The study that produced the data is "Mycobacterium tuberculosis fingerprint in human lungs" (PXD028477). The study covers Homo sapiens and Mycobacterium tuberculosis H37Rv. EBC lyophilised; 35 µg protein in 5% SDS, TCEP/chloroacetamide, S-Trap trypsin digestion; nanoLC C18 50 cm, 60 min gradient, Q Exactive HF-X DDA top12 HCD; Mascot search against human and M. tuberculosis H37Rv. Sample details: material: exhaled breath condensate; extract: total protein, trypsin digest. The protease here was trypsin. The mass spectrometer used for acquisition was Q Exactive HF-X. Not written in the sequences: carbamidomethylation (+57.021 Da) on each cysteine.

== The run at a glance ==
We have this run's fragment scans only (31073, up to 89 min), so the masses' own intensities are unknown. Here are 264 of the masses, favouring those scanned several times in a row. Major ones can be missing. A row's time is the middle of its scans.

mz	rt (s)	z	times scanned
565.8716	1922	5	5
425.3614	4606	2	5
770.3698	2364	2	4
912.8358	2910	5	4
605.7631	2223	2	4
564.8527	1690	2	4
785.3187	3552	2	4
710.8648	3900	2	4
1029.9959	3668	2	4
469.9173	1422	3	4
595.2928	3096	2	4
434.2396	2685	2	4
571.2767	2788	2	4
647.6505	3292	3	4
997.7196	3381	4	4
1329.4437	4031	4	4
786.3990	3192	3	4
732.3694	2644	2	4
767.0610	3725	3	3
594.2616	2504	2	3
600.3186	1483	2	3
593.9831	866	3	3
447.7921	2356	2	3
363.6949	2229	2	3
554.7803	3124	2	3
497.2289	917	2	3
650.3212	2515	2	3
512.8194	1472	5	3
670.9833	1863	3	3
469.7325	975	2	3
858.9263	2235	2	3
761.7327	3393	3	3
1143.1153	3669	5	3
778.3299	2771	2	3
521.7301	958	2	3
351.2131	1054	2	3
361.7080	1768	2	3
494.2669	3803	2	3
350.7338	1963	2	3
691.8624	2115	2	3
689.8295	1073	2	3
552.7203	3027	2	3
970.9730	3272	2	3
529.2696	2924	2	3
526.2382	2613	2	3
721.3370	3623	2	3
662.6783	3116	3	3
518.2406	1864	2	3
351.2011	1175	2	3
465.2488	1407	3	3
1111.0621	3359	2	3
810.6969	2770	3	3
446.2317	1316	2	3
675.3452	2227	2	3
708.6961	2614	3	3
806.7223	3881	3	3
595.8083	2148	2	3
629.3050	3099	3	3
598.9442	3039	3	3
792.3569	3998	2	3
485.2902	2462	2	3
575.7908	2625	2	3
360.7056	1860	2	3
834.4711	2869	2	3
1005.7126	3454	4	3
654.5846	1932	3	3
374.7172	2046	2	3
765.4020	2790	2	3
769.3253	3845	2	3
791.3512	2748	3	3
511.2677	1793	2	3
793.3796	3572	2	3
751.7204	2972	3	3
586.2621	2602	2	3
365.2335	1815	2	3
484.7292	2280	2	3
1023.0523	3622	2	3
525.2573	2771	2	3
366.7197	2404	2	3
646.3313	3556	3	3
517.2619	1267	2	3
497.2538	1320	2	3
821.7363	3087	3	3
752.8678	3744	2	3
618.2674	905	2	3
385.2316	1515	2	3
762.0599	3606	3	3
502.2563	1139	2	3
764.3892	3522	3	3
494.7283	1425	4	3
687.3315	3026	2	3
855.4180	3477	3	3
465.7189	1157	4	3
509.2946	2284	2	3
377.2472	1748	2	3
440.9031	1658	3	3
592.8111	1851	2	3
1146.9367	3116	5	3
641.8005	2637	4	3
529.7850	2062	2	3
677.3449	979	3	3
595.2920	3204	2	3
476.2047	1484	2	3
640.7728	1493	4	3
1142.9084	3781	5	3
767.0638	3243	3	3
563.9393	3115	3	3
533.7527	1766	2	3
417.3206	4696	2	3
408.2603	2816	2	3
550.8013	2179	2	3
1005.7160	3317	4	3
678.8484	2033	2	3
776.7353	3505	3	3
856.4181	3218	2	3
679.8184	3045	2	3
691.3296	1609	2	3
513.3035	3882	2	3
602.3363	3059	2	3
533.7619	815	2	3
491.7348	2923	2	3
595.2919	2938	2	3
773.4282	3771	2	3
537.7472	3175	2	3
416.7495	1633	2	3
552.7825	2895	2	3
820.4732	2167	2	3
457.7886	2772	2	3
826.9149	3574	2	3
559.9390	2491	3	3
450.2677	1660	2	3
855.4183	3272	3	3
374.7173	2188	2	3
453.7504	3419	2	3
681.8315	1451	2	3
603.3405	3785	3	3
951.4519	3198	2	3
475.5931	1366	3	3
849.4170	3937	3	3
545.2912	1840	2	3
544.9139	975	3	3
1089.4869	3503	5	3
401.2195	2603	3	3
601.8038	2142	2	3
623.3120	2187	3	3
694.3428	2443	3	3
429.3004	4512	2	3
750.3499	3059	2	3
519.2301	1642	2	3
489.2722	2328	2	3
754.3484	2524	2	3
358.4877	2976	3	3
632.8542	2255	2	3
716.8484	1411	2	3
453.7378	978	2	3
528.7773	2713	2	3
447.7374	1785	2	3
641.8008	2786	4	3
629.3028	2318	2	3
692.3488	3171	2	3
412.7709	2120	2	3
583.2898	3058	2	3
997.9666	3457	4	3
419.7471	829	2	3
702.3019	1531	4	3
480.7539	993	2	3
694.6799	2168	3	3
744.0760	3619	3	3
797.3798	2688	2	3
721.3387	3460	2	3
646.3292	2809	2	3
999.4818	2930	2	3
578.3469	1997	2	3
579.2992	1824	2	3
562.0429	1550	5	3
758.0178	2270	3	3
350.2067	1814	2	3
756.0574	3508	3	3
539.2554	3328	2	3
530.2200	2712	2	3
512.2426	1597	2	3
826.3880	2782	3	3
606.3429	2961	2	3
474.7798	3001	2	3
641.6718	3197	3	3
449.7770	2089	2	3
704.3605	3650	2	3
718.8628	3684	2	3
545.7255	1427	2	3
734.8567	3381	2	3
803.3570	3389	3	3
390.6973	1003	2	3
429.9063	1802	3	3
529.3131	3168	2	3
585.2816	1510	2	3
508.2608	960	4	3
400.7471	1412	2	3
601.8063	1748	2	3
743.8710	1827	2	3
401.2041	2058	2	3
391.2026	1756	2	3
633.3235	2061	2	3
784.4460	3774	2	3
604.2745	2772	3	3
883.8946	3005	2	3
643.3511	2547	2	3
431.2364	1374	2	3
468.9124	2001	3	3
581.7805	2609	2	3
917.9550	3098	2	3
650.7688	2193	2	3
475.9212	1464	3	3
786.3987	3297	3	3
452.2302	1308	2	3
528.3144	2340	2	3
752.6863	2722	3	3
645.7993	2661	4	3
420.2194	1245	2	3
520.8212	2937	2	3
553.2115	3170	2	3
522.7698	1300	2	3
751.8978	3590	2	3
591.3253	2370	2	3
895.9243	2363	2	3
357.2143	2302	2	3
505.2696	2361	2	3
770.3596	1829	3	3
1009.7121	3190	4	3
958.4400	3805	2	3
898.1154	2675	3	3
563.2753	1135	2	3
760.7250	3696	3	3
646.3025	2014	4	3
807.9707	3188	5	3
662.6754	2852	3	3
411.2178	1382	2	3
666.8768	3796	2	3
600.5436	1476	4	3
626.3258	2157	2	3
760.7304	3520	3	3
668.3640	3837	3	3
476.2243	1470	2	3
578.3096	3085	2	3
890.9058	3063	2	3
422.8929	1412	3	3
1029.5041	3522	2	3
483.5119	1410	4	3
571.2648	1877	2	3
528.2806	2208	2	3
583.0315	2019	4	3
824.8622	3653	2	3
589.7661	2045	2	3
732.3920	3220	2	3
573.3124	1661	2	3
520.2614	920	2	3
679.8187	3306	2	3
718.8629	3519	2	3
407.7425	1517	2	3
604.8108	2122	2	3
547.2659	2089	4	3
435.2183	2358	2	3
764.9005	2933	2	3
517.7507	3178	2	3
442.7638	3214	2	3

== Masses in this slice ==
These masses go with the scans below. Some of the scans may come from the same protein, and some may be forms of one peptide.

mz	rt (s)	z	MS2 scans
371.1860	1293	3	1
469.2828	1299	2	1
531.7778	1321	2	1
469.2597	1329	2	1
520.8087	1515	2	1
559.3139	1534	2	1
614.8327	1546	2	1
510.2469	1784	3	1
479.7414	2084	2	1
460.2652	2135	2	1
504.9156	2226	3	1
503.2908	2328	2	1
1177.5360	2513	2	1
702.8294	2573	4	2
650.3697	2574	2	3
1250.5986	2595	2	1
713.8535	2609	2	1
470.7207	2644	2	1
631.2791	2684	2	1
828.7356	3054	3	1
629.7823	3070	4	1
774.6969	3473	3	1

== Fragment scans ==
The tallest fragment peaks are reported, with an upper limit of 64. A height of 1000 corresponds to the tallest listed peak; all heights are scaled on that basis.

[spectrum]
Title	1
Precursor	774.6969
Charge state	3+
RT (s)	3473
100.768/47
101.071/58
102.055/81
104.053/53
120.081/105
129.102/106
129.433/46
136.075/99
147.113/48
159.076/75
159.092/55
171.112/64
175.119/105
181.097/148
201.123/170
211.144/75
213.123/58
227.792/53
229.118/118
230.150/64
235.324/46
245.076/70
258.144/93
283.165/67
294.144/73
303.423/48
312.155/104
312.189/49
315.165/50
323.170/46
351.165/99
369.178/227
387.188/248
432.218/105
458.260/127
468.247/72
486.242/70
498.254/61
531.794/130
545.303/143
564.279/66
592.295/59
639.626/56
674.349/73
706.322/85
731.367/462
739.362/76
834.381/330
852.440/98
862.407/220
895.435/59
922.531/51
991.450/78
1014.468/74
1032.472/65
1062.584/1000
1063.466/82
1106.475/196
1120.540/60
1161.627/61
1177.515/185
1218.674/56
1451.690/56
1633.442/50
Ranked matches:
1) MPSAVGYQPTLADEMGELQER - almost certain
Protein: ATP synthase subunit beta (atpD, P9WPU5, Mycobacterium tuberculosis)
Matched peaks: y1 = 175.119 | y3 = 432.218 | y4 = 545.303 | y5 = 674.349 | y6 = 731.367 | y7 = 862.407 | y8 = 991.450 | y9 = 1106.475 | y10 = 1177.515 | b5 = 486.242 | b7 = 706.322 | b8 = 834.381 | b10 = 1032.472 | b10-H2O = 1014.468 | int(SAV) = 258.144 | int(PTL) = 312.189 | int(SAVG) = 315.165 | int(PTLAD) = 498.254 | immonium Q = 101.071 | immonium E = 102.055 | immonium M = 104.053 | immonium Y = 136.075

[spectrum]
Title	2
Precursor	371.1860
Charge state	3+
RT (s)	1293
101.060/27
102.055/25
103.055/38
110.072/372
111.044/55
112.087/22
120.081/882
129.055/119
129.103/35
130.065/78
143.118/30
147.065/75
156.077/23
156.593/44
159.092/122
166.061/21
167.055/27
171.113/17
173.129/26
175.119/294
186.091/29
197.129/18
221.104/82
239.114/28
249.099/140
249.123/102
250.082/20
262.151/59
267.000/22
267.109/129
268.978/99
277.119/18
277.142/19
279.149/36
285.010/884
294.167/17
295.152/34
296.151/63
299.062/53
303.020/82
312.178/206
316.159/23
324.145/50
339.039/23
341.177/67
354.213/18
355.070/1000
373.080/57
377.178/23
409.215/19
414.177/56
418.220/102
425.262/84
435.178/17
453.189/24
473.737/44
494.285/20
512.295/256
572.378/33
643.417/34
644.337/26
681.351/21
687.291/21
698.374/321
Ranked matches:
1) FEHWSIHR - almost certain
Protein: ATP synthase subunit beta (atpD, P9WPU5, Mycobacterium tuberculosis)
Matched peaks: y1 = 175.119 | y2 = 312.178 | y2^2 = 156.593 | y3 = 425.262 | y4 = 512.295 | y5 = 698.374 | y6^2 = 418.220 | y6^3 = 279.149 | b2 = 277.119 | b3 = 414.177 | b5 = 687.291 | y2-H2O = 294.167 | y2-NH3 = 295.152 | y4-H2O = 494.285 | y5-NH3 = 681.351 | y5-NH3^2 = 341.177 | y6-H2O^2 = 409.215 | y7-H2O^2 = 473.737 | a2 = 249.123 | int(EH-CO) = 239.114 | int(EH-H2O) = 249.099 | int(EH) = 267.109 | int(HW-CO) = 296.151 | int(HW) = 324.145 | int(EHW-H2O) = 435.178 | int(EHW) = 453.189 | immonium E = 102.055 | immonium H = 110.072 | immonium R-NH3 = 112.087 | immonium F = 120.081 | immonium W = 159.092

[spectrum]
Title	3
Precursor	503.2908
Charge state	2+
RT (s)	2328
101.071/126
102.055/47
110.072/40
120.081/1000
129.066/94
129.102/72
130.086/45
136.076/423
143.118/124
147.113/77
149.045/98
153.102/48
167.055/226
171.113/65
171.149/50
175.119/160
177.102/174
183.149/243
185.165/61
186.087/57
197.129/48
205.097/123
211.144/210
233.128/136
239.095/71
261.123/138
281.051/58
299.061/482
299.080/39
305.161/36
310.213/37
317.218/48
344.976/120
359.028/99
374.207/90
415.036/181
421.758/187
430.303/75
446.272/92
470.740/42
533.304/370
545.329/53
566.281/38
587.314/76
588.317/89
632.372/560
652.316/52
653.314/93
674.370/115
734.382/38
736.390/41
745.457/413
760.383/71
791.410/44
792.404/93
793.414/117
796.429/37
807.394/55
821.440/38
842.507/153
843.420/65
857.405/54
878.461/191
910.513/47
Ranked matches:
1) YPLVSAISR - almost certain
Protein: Argininosuccinate synthase (argG, P9WPW7, Mycobacterium tuberculosis)
Matched peaks: y1 = 175.119 | y4 = 446.272 | y5 = 533.304 | y6 = 632.372 | y7 = 745.457 | y8 = 842.507 | y8^2 = 421.758 | b2 = 261.123 | b3 = 374.207 | a2 = 233.128 | int(PLV) = 310.213 | immonium Y = 136.076

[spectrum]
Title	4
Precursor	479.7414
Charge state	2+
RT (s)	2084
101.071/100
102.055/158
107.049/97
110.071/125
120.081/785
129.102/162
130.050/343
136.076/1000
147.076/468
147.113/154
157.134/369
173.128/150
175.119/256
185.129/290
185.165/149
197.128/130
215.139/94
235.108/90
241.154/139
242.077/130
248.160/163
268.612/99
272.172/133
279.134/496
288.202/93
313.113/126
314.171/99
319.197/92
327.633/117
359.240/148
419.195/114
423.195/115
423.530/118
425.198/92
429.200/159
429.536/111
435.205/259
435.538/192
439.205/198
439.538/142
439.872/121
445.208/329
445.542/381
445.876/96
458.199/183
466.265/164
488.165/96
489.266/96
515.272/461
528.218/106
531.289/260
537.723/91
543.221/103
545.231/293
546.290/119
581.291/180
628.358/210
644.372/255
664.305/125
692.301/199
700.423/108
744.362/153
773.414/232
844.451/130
Ranked matches:
1) DGSAIGPWR - highly likely
Protein: Probable conserved Mce associated transmembrane protein (Rv0176, O07420, Mycobacterium tuberculosis)
Matched peaks: y1 = 175.119 | y4 = 515.272 | y5 = 628.358 | b3-H2O = 242.077 | b4-H2O = 313.113

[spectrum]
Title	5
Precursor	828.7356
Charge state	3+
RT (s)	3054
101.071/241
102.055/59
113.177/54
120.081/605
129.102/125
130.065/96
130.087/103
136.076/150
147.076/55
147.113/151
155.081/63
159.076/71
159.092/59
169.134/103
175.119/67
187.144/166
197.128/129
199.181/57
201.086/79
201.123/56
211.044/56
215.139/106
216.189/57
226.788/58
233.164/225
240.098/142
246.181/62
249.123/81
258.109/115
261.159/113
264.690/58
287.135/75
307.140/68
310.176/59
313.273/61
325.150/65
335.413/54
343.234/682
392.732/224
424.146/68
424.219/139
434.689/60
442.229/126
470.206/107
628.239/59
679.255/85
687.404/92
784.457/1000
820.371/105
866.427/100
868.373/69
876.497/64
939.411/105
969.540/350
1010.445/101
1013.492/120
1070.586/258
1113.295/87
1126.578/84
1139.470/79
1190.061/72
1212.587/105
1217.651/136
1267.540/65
Ranked matches:
1) FLSQNMM(+15.99)AAEQFTGQPGSTVPVK - more likely than not
2) FLSQNM(+15.99)MAAEQFTGQPGSTVPVK - less likely
Protein: ATP synthase subunit beta (atpD, P9WPU5, Mycobacterium tuberculosis)
Matched peaks for the leading candidate: y1 = 147.113 | y2 = 246.181 | y3 = 343.234 | y7 = 687.404 | y8 = 784.457 | y8^2 = 392.732 | y10 = 969.540 | y11 = 1070.586 | y12 = 1217.651 | b2 = 261.159 | b7 = 868.373 | b8 = 939.411 | b9 = 1010.445 | b11 = 1267.540 | y1-H2O = 129.102 | y1-NH3 = 130.087 | a2 = 233.164 | int(PG) = 155.081 | int(TG) = 159.076 | int(VP-CO) = 169.134 | int(VP) = 197.128 | int(AE) = 201.086 | int(LS) = 201.123 | int(EQ-H2O) = 240.098 | int(FT) = 249.123 | int(EQ) = 258.109 | int(TGQ) = 287.135 | int(PGSTV) = 442.229 | immonium Q = 101.071 | immonium E = 102.055 | immonium F = 120.081

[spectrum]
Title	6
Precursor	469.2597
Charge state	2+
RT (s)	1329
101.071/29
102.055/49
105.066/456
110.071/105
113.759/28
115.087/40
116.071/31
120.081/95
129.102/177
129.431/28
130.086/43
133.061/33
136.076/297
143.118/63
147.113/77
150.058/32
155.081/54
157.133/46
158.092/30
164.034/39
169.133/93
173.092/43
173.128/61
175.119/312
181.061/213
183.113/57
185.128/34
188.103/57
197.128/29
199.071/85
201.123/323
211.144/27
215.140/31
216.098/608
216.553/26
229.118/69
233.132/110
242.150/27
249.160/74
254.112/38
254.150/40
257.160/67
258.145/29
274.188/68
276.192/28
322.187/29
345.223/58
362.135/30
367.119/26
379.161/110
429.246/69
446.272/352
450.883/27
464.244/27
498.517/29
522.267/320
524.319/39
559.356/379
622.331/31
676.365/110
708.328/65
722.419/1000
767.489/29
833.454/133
Ranked matches:
1) SQYITAVR - almost certain
Protein: Putative S-adenosyl-L-methionine-dependent methyltransferase Rv1896c (Rv1896c, P9WFH7, Mycobacterium tuberculosis)
Matched peaks: y1 = 175.119 | y2 = 274.188 | y3 = 345.223 | y4 = 446.272 | y5 = 559.356 | y6 = 722.419 | b2 = 216.098 | b3 = 379.161 | y1-NH3 = 158.092 | y2-NH3 = 257.160 | y4-NH3 = 429.246 | y7-NH3 = 833.454 | b2-NH3 = 199.071 | b3-NH3 = 362.135 | a2 = 188.103 | int(TA-H2O) = 155.081 | int(TA) = 173.092 | int(IT-H2O) = 197.128 | int(IT) = 215.140 | immonium Q = 101.071 | immonium Y = 136.076

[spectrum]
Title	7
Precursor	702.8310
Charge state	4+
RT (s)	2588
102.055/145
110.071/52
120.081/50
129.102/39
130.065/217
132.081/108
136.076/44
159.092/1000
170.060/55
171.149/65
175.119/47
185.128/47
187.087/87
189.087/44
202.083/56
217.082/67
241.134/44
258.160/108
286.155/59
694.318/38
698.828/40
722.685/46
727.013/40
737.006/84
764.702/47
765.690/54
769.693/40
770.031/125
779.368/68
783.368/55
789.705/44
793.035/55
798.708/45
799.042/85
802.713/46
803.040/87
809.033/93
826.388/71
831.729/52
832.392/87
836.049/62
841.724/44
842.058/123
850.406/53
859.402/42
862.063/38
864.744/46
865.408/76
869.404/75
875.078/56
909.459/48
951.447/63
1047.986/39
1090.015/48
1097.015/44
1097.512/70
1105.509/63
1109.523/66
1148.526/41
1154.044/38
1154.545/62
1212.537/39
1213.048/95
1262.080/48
Ranked matches: not identified

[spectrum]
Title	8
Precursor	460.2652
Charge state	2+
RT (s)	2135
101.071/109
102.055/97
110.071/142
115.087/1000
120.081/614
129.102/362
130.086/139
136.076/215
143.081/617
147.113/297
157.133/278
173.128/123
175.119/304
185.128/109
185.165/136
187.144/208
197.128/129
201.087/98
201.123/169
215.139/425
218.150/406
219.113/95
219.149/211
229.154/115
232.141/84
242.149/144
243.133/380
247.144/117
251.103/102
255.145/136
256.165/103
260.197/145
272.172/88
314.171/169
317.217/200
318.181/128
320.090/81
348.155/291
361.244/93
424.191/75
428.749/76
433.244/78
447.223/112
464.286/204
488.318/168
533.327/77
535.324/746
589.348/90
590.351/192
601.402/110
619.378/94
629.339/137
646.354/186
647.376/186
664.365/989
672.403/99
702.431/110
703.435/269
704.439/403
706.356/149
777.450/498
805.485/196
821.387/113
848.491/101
Ranked matches:
1) AALEAFVAK - almost certain
Protein: Argininosuccinate synthase (argG, P9WPW7, Mycobacterium tuberculosis)
Matched peaks: y1 = 147.113 | y2 = 218.150 | y3 = 317.217 | y4 = 464.286 | y5 = 535.324 | y6 = 664.365 | y7 = 777.450 | y8 = 848.491 | b2 = 143.081 | b3 = 256.165 | y1-H2O = 129.102 | y1-NH3 = 130.086 | y2-NH3 = 201.123 | y6-H2O = 646.354 | a2 = 115.087 | int(AL-CO) = 157.133 | int(AL) = 185.128 | int(EA) = 201.087 | int(LE-CO) = 215.139 | int(AF) = 219.113 | int(FV-CO) = 219.149 | int(LE) = 243.133 | int(FV) = 247.144 | int(ALE) = 314.171 | int(AFV) = 318.181 | int(EAF) = 348.155 | int(EAFV) = 447.223 | immonium E = 102.055 | immonium F = 120.081

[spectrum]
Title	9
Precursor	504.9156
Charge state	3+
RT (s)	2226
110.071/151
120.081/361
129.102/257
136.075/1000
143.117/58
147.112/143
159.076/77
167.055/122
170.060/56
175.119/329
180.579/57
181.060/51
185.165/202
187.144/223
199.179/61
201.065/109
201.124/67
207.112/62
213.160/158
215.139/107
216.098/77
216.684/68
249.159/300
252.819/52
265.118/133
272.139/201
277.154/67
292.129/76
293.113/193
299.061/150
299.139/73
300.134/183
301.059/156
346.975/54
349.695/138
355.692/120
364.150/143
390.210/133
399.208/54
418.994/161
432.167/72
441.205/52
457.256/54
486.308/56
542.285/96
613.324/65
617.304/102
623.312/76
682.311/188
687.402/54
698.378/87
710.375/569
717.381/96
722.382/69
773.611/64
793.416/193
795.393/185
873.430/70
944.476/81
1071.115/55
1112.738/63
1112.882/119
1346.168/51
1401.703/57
Ranked matches:
1) LYYEAYPAMVHR - almost certain
Protein: a variant or close relative of Molybdopterin synthase catalytic subunit 1 (moaE1, P9WJR3, Mycobacterium tuberculosis)
Matched peaks: y1 = 175.119 | y4 = 542.285 | y5 = 613.324 | y6 = 710.375 | y6^2 = 355.692 | y7 = 873.430 | y8 = 944.476 | b2 = 277.154 | a2 = 249.159 | int(YEA) = 364.150 | int(PAMV) = 399.208 | immonium H = 110.071 | immonium Y = 136.075

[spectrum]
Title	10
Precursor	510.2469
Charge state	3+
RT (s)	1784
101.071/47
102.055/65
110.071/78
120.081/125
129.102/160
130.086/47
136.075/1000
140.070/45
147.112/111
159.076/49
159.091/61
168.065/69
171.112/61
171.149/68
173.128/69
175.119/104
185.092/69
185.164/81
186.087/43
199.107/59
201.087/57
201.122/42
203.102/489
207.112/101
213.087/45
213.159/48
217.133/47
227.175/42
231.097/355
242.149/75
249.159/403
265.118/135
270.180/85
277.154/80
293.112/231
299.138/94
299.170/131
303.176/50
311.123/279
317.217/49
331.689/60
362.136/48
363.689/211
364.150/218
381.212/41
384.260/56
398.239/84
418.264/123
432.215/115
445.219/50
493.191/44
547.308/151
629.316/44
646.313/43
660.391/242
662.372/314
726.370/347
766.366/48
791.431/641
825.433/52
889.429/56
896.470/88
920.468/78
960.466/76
Compared with scan 9, the neutral mass is about 15.99 Da heavier. Shared peaks include scan 9's b2 and y1. Shifted by that mass, divided by the ion's charge: scan 9's y5 to 629.316, y6 to 726.370, y6^2 to 363.689, y7 to 889.429, y8 to 960.466.
Ranked matches:
1) LYYEAYPAM(+15.99)VHR - almost certain
Protein: a variant or close relative of Molybdopterin synthase catalytic subunit 1 (moaE1, P9WJR3, Mycobacterium tuberculosis)
Matched peaks: y1 = 175.119 | y5 = 629.316 | y6 = 726.370 | y6^2 = 363.689 | y7 = 889.429 | y7^2 = 445.219 | y8 = 960.466 | b2 = 277.154 | y6-CH4SO = 662.372 | y6-CH4SO^2 = 331.689 | y7-CH4SO = 825.433 | y8-CH4SO = 896.470 | a2 = 249.159 | int(YEA) = 364.150 | immonium E = 102.055 | immonium H = 110.071 | immonium Y = 136.075

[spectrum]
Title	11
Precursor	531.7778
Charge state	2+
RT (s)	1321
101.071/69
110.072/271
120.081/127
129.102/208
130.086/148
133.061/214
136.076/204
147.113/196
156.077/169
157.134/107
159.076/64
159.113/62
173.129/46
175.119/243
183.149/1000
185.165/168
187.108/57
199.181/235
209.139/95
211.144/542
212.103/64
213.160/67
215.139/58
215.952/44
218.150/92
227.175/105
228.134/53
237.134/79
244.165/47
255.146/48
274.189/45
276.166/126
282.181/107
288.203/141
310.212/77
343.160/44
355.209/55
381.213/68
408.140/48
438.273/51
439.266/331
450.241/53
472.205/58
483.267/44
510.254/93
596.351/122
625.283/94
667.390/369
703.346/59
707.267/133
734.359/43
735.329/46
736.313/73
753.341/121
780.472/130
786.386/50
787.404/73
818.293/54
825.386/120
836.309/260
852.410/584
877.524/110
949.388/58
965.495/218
Ranked matches:
1) PLVQDEYAK - almost certain
Protein: Putative S-adenosyl-L-methionine-dependent methyltransferase Rv1896c (Rv1896c, P9WFH7, Mycobacterium tuberculosis)
Matched peaks: y1 = 147.113 | y2 = 218.150 | y3 = 381.213 | y4 = 510.254 | y5 = 625.283 | y6 = 753.341 | y7 = 852.410 | y8 = 965.495 | b2 = 211.144 | b3 = 310.212 | b4 = 438.273 | y1-H2O = 129.102 | y1-NH3 = 130.086 | y6-H2O = 735.329 | y6-NH3 = 736.313 | a2 = 183.149 | int(LV-CO) = 185.165 | int(LV) = 213.160 | int(VQ) = 228.134 | int(VQD) = 343.160 | int(DEY) = 408.140 | int(VQDE) = 472.205 | immonium Q = 101.071 | immonium Y = 136.076

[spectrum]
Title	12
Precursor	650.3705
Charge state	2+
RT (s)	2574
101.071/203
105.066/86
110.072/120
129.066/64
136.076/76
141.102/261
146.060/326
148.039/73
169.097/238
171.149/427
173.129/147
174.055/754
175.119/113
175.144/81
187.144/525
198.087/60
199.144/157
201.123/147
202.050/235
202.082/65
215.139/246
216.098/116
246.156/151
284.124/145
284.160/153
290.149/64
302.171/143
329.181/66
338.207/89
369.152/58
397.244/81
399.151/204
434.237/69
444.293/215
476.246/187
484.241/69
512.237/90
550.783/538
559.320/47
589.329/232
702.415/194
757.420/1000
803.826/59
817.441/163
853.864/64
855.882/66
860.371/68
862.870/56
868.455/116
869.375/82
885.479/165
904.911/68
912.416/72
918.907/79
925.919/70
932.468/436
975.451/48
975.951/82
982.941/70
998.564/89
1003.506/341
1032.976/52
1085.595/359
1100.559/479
Ranked matches:
1) TISLQPTDGLVR - almost certain
Protein: ATP synthase subunit beta (atpD, P9WPU5, Mycobacterium tuberculosis)
Matched peaks: y1 = 175.119 | y4 = 444.293 | y5 = 559.320 | y7 = 757.420 | y8 = 885.479 | y9 = 998.564 | y10 = 1085.595 | b2 = 215.139 | b3 = 302.171 | y8-NH3 = 868.455 | y8-H2O^2 = 434.237 | b3-H2O = 284.160 | b4-H2O = 397.244 | a2 = 187.144 | int(SLQ) = 329.181 | int(PTDGL) = 484.241 | immonium Q = 101.071
Another precursor seems to contribute: VVPADDLLTEAR, 2+, precursor 649.85. Ions: b2 = 199.144 | y2 = 246.156 | y4 = 476.246 | y5 = 589.329 | y6 = 702.415 | y7 = 817.441 | y8 = 932.468 | y9 = 1003.506 | y10 = 1100.559

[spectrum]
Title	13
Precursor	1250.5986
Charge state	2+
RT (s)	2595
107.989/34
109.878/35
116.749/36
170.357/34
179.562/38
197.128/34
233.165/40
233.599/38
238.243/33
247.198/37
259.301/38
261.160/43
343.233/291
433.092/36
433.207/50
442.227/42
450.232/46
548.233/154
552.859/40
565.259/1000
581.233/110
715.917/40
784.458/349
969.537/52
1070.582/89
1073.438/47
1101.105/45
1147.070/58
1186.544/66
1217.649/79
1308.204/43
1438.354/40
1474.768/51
Ranked matches:
1) FLSQNM(+15.99)M(+15.99)AAEQFTGQPGSTVPVK - highly likely
Protein: ATP synthase subunit beta (atpD, P9WPU5, Mycobacterium tuberculosis)
Matched peaks: y3 = 343.233 | y8 = 784.458 | y10 = 969.537 | y11 = 1070.582 | y12 = 1217.649 | y14 = 1474.768 | b2 = 261.160 | a2 = 233.165 | int(PGSTV) = 442.227

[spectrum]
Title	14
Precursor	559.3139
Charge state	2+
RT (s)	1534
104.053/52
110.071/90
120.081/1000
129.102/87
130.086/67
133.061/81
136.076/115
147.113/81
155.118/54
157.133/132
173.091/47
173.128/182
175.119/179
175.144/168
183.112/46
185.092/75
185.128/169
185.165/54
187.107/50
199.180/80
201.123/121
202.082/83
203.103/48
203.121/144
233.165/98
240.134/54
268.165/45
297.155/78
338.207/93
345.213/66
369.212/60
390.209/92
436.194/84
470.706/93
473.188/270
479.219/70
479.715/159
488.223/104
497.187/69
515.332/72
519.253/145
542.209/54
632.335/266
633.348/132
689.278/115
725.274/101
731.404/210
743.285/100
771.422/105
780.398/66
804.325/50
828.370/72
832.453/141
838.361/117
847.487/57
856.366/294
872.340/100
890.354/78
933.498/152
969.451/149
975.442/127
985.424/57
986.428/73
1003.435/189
Ranked matches:
1) LATTVLESQR - almost certain
Protein: Probable transcriptional regulatory protein (Possibly TetR-family) (Rv0144, P96821, Mycobacterium tuberculosis)
Matched peaks: y1 = 175.119 | y3 = 390.209 | y4 = 519.253 | y5 = 632.335 | y6 = 731.404 | y7 = 832.453 | y8 = 933.498 | b2 = 185.128 | b3-H2O = 268.165 | b4-H2O = 369.212 | a2 = 157.133

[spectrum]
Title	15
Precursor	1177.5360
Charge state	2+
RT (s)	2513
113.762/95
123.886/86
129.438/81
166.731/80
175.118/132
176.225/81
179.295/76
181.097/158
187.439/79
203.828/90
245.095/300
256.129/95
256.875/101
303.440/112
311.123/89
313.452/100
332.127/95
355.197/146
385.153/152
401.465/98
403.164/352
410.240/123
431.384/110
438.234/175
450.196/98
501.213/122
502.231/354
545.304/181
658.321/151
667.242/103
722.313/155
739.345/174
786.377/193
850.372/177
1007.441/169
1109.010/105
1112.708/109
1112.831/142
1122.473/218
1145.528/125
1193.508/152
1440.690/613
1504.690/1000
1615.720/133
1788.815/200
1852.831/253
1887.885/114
Ranked matches:
1) M(+15.99)PSAVGYQPTLADEM(+15.99)GELQER - almost certain
Protein: ATP synthase subunit beta (atpD, P9WPU5, Mycobacterium tuberculosis)
Matched peaks: y1 = 175.118 | y4 = 545.304 | y8 = 1007.441 | y9 = 1122.473 | y10 = 1193.508 | y13 = 1504.690 | y16 = 1852.831 | b2 = 245.095 | b3 = 332.127 | b4 = 403.164 | b5 = 502.231 | b7 = 722.313 | b8 = 850.372 | y13-CH4SO = 1440.690 | y14-NH3 = 1615.720 | b2-CH4SO = 181.097 | b4-H2O = 385.153 | b5-CH4SO = 438.234 | b7-CH4SO = 658.321 | b8-CH4SO = 786.377 | prec-CH4SO^2 = 1145.528 | int(PSA) = 256.129 | int(PSAV) = 355.197

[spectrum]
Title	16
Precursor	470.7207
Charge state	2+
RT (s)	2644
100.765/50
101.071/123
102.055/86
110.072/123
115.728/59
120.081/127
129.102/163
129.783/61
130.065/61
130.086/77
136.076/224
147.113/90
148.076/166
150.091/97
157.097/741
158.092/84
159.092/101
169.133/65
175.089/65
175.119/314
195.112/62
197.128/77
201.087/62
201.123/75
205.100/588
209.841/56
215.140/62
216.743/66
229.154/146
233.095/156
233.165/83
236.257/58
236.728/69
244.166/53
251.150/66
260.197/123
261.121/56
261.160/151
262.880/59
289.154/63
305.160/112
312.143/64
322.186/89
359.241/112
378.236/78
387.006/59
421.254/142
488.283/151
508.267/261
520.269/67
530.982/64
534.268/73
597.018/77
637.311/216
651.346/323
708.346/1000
Ranked matches:
1) TMAEWFR - almost certain
Protein: ATP synthase subunit beta (atpD, P9WPU5, Mycobacterium tuberculosis)
Matched peaks: y1 = 175.119 | y2 = 322.186 | y3 = 508.267 | y4 = 637.311 | y5 = 708.346 | b2 = 233.095 | y1-NH3 = 158.092 | y2-NH3 = 305.160 | a2 = 205.100 | immonium E = 102.055 | immonium F = 120.081 | immonium W = 159.092

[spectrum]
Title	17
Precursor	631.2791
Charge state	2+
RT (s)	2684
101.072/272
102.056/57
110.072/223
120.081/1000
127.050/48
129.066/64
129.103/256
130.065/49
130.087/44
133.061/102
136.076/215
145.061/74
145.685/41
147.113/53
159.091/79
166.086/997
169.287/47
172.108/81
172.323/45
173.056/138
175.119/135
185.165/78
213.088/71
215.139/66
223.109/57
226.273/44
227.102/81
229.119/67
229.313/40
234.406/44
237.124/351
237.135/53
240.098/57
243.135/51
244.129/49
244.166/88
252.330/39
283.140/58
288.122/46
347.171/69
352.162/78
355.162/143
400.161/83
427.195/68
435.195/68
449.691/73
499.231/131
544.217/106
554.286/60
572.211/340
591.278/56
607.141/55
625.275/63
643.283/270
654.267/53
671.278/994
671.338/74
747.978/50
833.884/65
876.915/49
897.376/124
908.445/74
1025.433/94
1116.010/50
Ranked matches:
1) GDFDHVPEQAF - almost certain
Protein: ATP synthase subunit beta (atpD, P9WPU5, Mycobacterium tuberculosis)
Matched peaks: y1 = 166.086 | y2 = 237.124 | y5 = 591.278 | b2 = 173.056 | b5 = 572.211 | b6 = 671.278 | b8 = 897.376 | b9 = 1025.433 | y3-H2O = 347.171 | a2 = 145.061 | a5 = 544.217 | a6 = 643.283 | int(PE) = 227.102 | int(HV) = 237.135 | int(DHV) = 352.162 | int(PEQ) = 355.162 | int(FDH) = 400.161 | int(FDHV) = 499.231 | immonium Q = 101.072 | immonium E = 102.056 | immonium H = 110.072 | immonium F = 120.081

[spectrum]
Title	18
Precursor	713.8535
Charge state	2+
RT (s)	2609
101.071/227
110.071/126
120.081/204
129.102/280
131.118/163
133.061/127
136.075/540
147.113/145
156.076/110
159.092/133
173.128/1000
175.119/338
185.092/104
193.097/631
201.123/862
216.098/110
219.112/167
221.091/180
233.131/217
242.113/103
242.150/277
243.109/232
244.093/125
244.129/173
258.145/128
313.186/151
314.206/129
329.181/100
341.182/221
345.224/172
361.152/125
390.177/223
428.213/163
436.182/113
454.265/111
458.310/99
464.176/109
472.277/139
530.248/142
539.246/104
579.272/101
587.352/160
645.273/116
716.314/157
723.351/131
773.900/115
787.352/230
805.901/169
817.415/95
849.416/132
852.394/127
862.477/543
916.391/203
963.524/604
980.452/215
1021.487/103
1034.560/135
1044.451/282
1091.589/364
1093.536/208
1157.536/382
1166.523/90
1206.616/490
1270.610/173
Ranked matches:
1) GYDGATFQEIAVR - almost certain
Protein: Probable transcriptional regulatory protein (Possibly TetR-family) (Rv0144, P96821, Mycobacterium tuberculosis)
Matched peaks: y1 = 175.119 | y3 = 345.224 | y4 = 458.310 | y5 = 587.352 | y7 = 862.477 | y8 = 963.524 | y9 = 1034.560 | y10 = 1091.589 | y11 = 1206.616 | b2 = 221.091 | b5 = 464.176 | a2 = 193.097 | a5 = 436.182 | int(DGA) = 244.093 | immonium Q = 101.071 | immonium F = 120.081 | immonium Y = 136.075
Another precursor seems to contribute: TVIQSPSGVILQEAADM(+15.99)HAR, 3+, precursor 713.70. Ions: b2 = 201.123 | b3 = 314.206 | y4 = 530.248 | y5 = 645.273 | y6 = 716.314 | y7 = 787.352 | y8 = 916.391 | y9 = 1044.451 | y10 = 1157.536

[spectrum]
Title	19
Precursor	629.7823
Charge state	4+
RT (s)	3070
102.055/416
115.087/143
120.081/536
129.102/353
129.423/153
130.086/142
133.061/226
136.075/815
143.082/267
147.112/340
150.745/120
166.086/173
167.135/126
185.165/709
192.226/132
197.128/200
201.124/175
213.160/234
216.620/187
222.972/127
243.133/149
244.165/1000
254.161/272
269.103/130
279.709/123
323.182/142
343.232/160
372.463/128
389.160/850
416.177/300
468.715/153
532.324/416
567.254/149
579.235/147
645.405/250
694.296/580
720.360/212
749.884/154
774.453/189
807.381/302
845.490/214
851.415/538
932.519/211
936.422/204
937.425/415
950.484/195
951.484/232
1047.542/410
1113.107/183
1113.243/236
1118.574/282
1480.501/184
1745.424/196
Ranked matches: not identified

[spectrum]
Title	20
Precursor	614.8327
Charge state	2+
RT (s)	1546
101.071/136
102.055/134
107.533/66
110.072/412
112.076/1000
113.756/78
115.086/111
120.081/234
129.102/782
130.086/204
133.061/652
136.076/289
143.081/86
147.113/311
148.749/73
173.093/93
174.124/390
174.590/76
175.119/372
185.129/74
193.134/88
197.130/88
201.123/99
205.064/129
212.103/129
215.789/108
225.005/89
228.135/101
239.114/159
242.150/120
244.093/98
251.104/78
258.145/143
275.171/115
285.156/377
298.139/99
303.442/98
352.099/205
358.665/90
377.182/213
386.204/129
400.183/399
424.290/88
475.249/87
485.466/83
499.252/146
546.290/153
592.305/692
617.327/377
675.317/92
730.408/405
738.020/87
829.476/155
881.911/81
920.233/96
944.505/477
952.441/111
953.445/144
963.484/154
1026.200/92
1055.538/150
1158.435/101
Ranked matches:
1) K(+27.99)QDVLAAAEQK - highly likely
Protein: Dihydrolipoyllysine-residue acetyltransferase component of pyruvate dehydrogenase complex (dlaT, P9WIS7, Mycobacterium tuberculosis)
Matched peaks: y1 = 147.113 | y2 = 275.171 | y4 = 475.249 | y5 = 546.290 | y6 = 617.327 | y7 = 730.408 | y8 = 829.476 | y9 = 944.505 | b2 = 285.156 | b3 = 400.183 | b4 = 499.252 | y1-NH3 = 130.086 | y2-NH3 = 258.145 | y3-H2O = 386.204 | y10-NH3 = 1055.538 | a1 = 129.102 | immonium Q = 101.071 | immonium E = 102.055

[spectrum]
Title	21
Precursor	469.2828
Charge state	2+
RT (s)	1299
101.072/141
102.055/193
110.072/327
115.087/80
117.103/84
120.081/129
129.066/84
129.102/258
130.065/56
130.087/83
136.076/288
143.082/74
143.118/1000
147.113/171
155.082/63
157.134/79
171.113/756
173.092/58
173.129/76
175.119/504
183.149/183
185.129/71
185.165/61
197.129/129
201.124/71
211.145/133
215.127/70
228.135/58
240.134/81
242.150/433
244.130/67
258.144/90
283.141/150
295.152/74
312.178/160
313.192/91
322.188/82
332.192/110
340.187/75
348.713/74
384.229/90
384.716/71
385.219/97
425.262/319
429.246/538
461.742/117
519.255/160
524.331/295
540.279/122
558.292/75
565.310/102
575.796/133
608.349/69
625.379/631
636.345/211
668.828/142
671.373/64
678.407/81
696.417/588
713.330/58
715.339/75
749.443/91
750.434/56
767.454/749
Ranked matches:
1) GLAATVIHR - almost certain
Protein: Probable lipase LipD (lipD, P95290, Mycobacterium tuberculosis)
Matched peaks: y1 = 175.119 | y2 = 312.178 | y3 = 425.262 | y4 = 524.331 | y5 = 625.379 | y6 = 696.417 | y6^2 = 348.713 | y7 = 767.454 | y7^2 = 384.229 | b2 = 171.113 | b3 = 242.150 | y2-NH3 = 295.152 | y5-NH3 = 608.349 | y6-H2O = 678.407 | y7-H2O = 749.443 | y7-NH3 = 750.434 | a2 = 143.118 | int(AA-CO) = 115.087 | int(AA) = 143.082 | int(AT-H2O) = 155.082 | int(AT) = 173.092 | int(TV-CO) = 173.129 | int(TV) = 201.124 | int(AAT) = 244.130 | immonium H = 110.072
Another precursor seems to contribute: ALHSVGAPLEPGQK, 3+, precursor 468.59. Ions: y1 = 147.113 | b2 = 185.129 | b3 = 322.188 | y3 = 332.192 | y4 = 429.246 | y5 = 558.292 | b6 = 565.310 | b7 = 636.345 | y6 = 671.373

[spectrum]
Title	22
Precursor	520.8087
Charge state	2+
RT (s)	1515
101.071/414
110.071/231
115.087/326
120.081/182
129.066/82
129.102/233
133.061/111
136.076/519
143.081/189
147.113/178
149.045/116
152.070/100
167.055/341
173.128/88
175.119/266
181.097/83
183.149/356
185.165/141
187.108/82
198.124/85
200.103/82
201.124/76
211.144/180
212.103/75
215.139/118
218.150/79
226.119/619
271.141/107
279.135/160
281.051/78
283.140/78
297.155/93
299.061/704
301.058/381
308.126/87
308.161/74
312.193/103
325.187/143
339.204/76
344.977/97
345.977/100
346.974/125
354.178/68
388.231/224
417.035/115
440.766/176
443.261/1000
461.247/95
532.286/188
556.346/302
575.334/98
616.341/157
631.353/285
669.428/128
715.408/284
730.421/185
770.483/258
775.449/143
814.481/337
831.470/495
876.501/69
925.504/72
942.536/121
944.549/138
Ranked matches:
1) AAQTLLPQAK - almost certain
Protein: Probable lipase LipD (lipD, P95290, Mycobacterium tuberculosis)
Matched peaks: y1 = 147.113 | y2 = 218.150 | y4 = 443.261 | y5 = 556.346 | y6 = 669.428 | y7 = 770.483 | b2 = 143.081 | b3 = 271.141 | y1-H2O = 129.102 | y2-NH3 = 201.124 | y8-H2O^2 = 440.766 | b4-H2O = 354.178 | b9-H2O = 876.501 | a2 = 115.087 | int(PQA) = 297.155 | int(LPQ) = 339.204 | immonium Q = 101.071

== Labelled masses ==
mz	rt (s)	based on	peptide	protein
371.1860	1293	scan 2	FEHWSIHR	atpD
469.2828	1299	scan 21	GLAATVIHR	lipD
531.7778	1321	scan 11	PLVQDEYAK	Rv1896c
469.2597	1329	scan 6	SQYITAVR	Rv1896c
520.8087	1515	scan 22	AAQTLLPQAK	lipD
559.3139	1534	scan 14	LATTVLESQR	Probable transcriptional regulatory protein (Possibly TetR-family) (P96821)
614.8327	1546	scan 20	K(+27.99)QDVLAAAEQK	dlaT
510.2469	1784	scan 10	LYYEAYPAM(+15.99)VHR	a variant or close relative of moaE1
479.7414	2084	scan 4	DGSAIGPWR	Probable conserved Mce associated transmembrane protein (O07420)
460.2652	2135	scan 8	AALEAFVAK	argG
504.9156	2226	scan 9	LYYEAYPAMVHR	a variant or close relative of moaE1
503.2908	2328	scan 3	YPLVSAISR	argG
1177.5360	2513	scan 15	M(+15.99)PSAVGYQPTLADEM(+15.99)GELQER	atpD
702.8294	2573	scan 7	unassigned	-
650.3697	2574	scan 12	TISLQPTDGLVR	atpD
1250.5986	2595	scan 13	FLSQNM(+15.99)M(+15.99)AAEQFTGQPGSTVPVK	atpD
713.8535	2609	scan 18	GYDGATFQEIAVR	Probable transcriptional regulatory protein (Possibly TetR-family) (P96821)
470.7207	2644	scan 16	TMAEWFR	atpD
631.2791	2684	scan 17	GDFDHVPEQAF	atpD
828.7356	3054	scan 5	FLSQNMM(+15.99)AAEQFTGQPGSTVPVK (site uncertain)	atpD
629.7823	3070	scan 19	unassigned	-
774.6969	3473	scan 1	MPSAVGYQPTLADEMGELQER	atpD

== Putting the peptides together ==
- Scans 1, 2, 5, 12, 13, 15, 16 and 17: 6 peptides of ATP synthase subunit beta (atpD, P9WPU5, Mycobacterium tuberculosis). These scans cover residues 75-86, 126-133, 247-253, 284-304, 422-444 and 456-466 of its 486 residues.
- Scans 3 and 8: 2 peptides of Argininosuccinate synthase (argG, P9WPW7, Mycobacterium tuberculosis). These scans cover residues 87-95 and 322-330 of its 398 residues.
- Scans 6 and 11: 2 peptides of Putative S-adenosyl-L-methionine-dependent methyltransferase Rv1896c (Rv1896c, P9WFH7, Mycobacterium tuberculosis). These scans cover residues 42-50 and 295-302 of its 303 residues.
- Scans 14 and 18: 2 peptides of Probable transcriptional regulatory protein (Possibly TetR-family) (Rv0144, P96821, Mycobacterium tuberculosis). These scans cover residues 105-117 and 186-195 of its 280 residues.
- Scans 21 and 22: 2 peptides of Probable lipase LipD (lipD, P95290, Mycobacterium tuberculosis). These scans cover residues 106-114 and 240-249 of its 446 residues.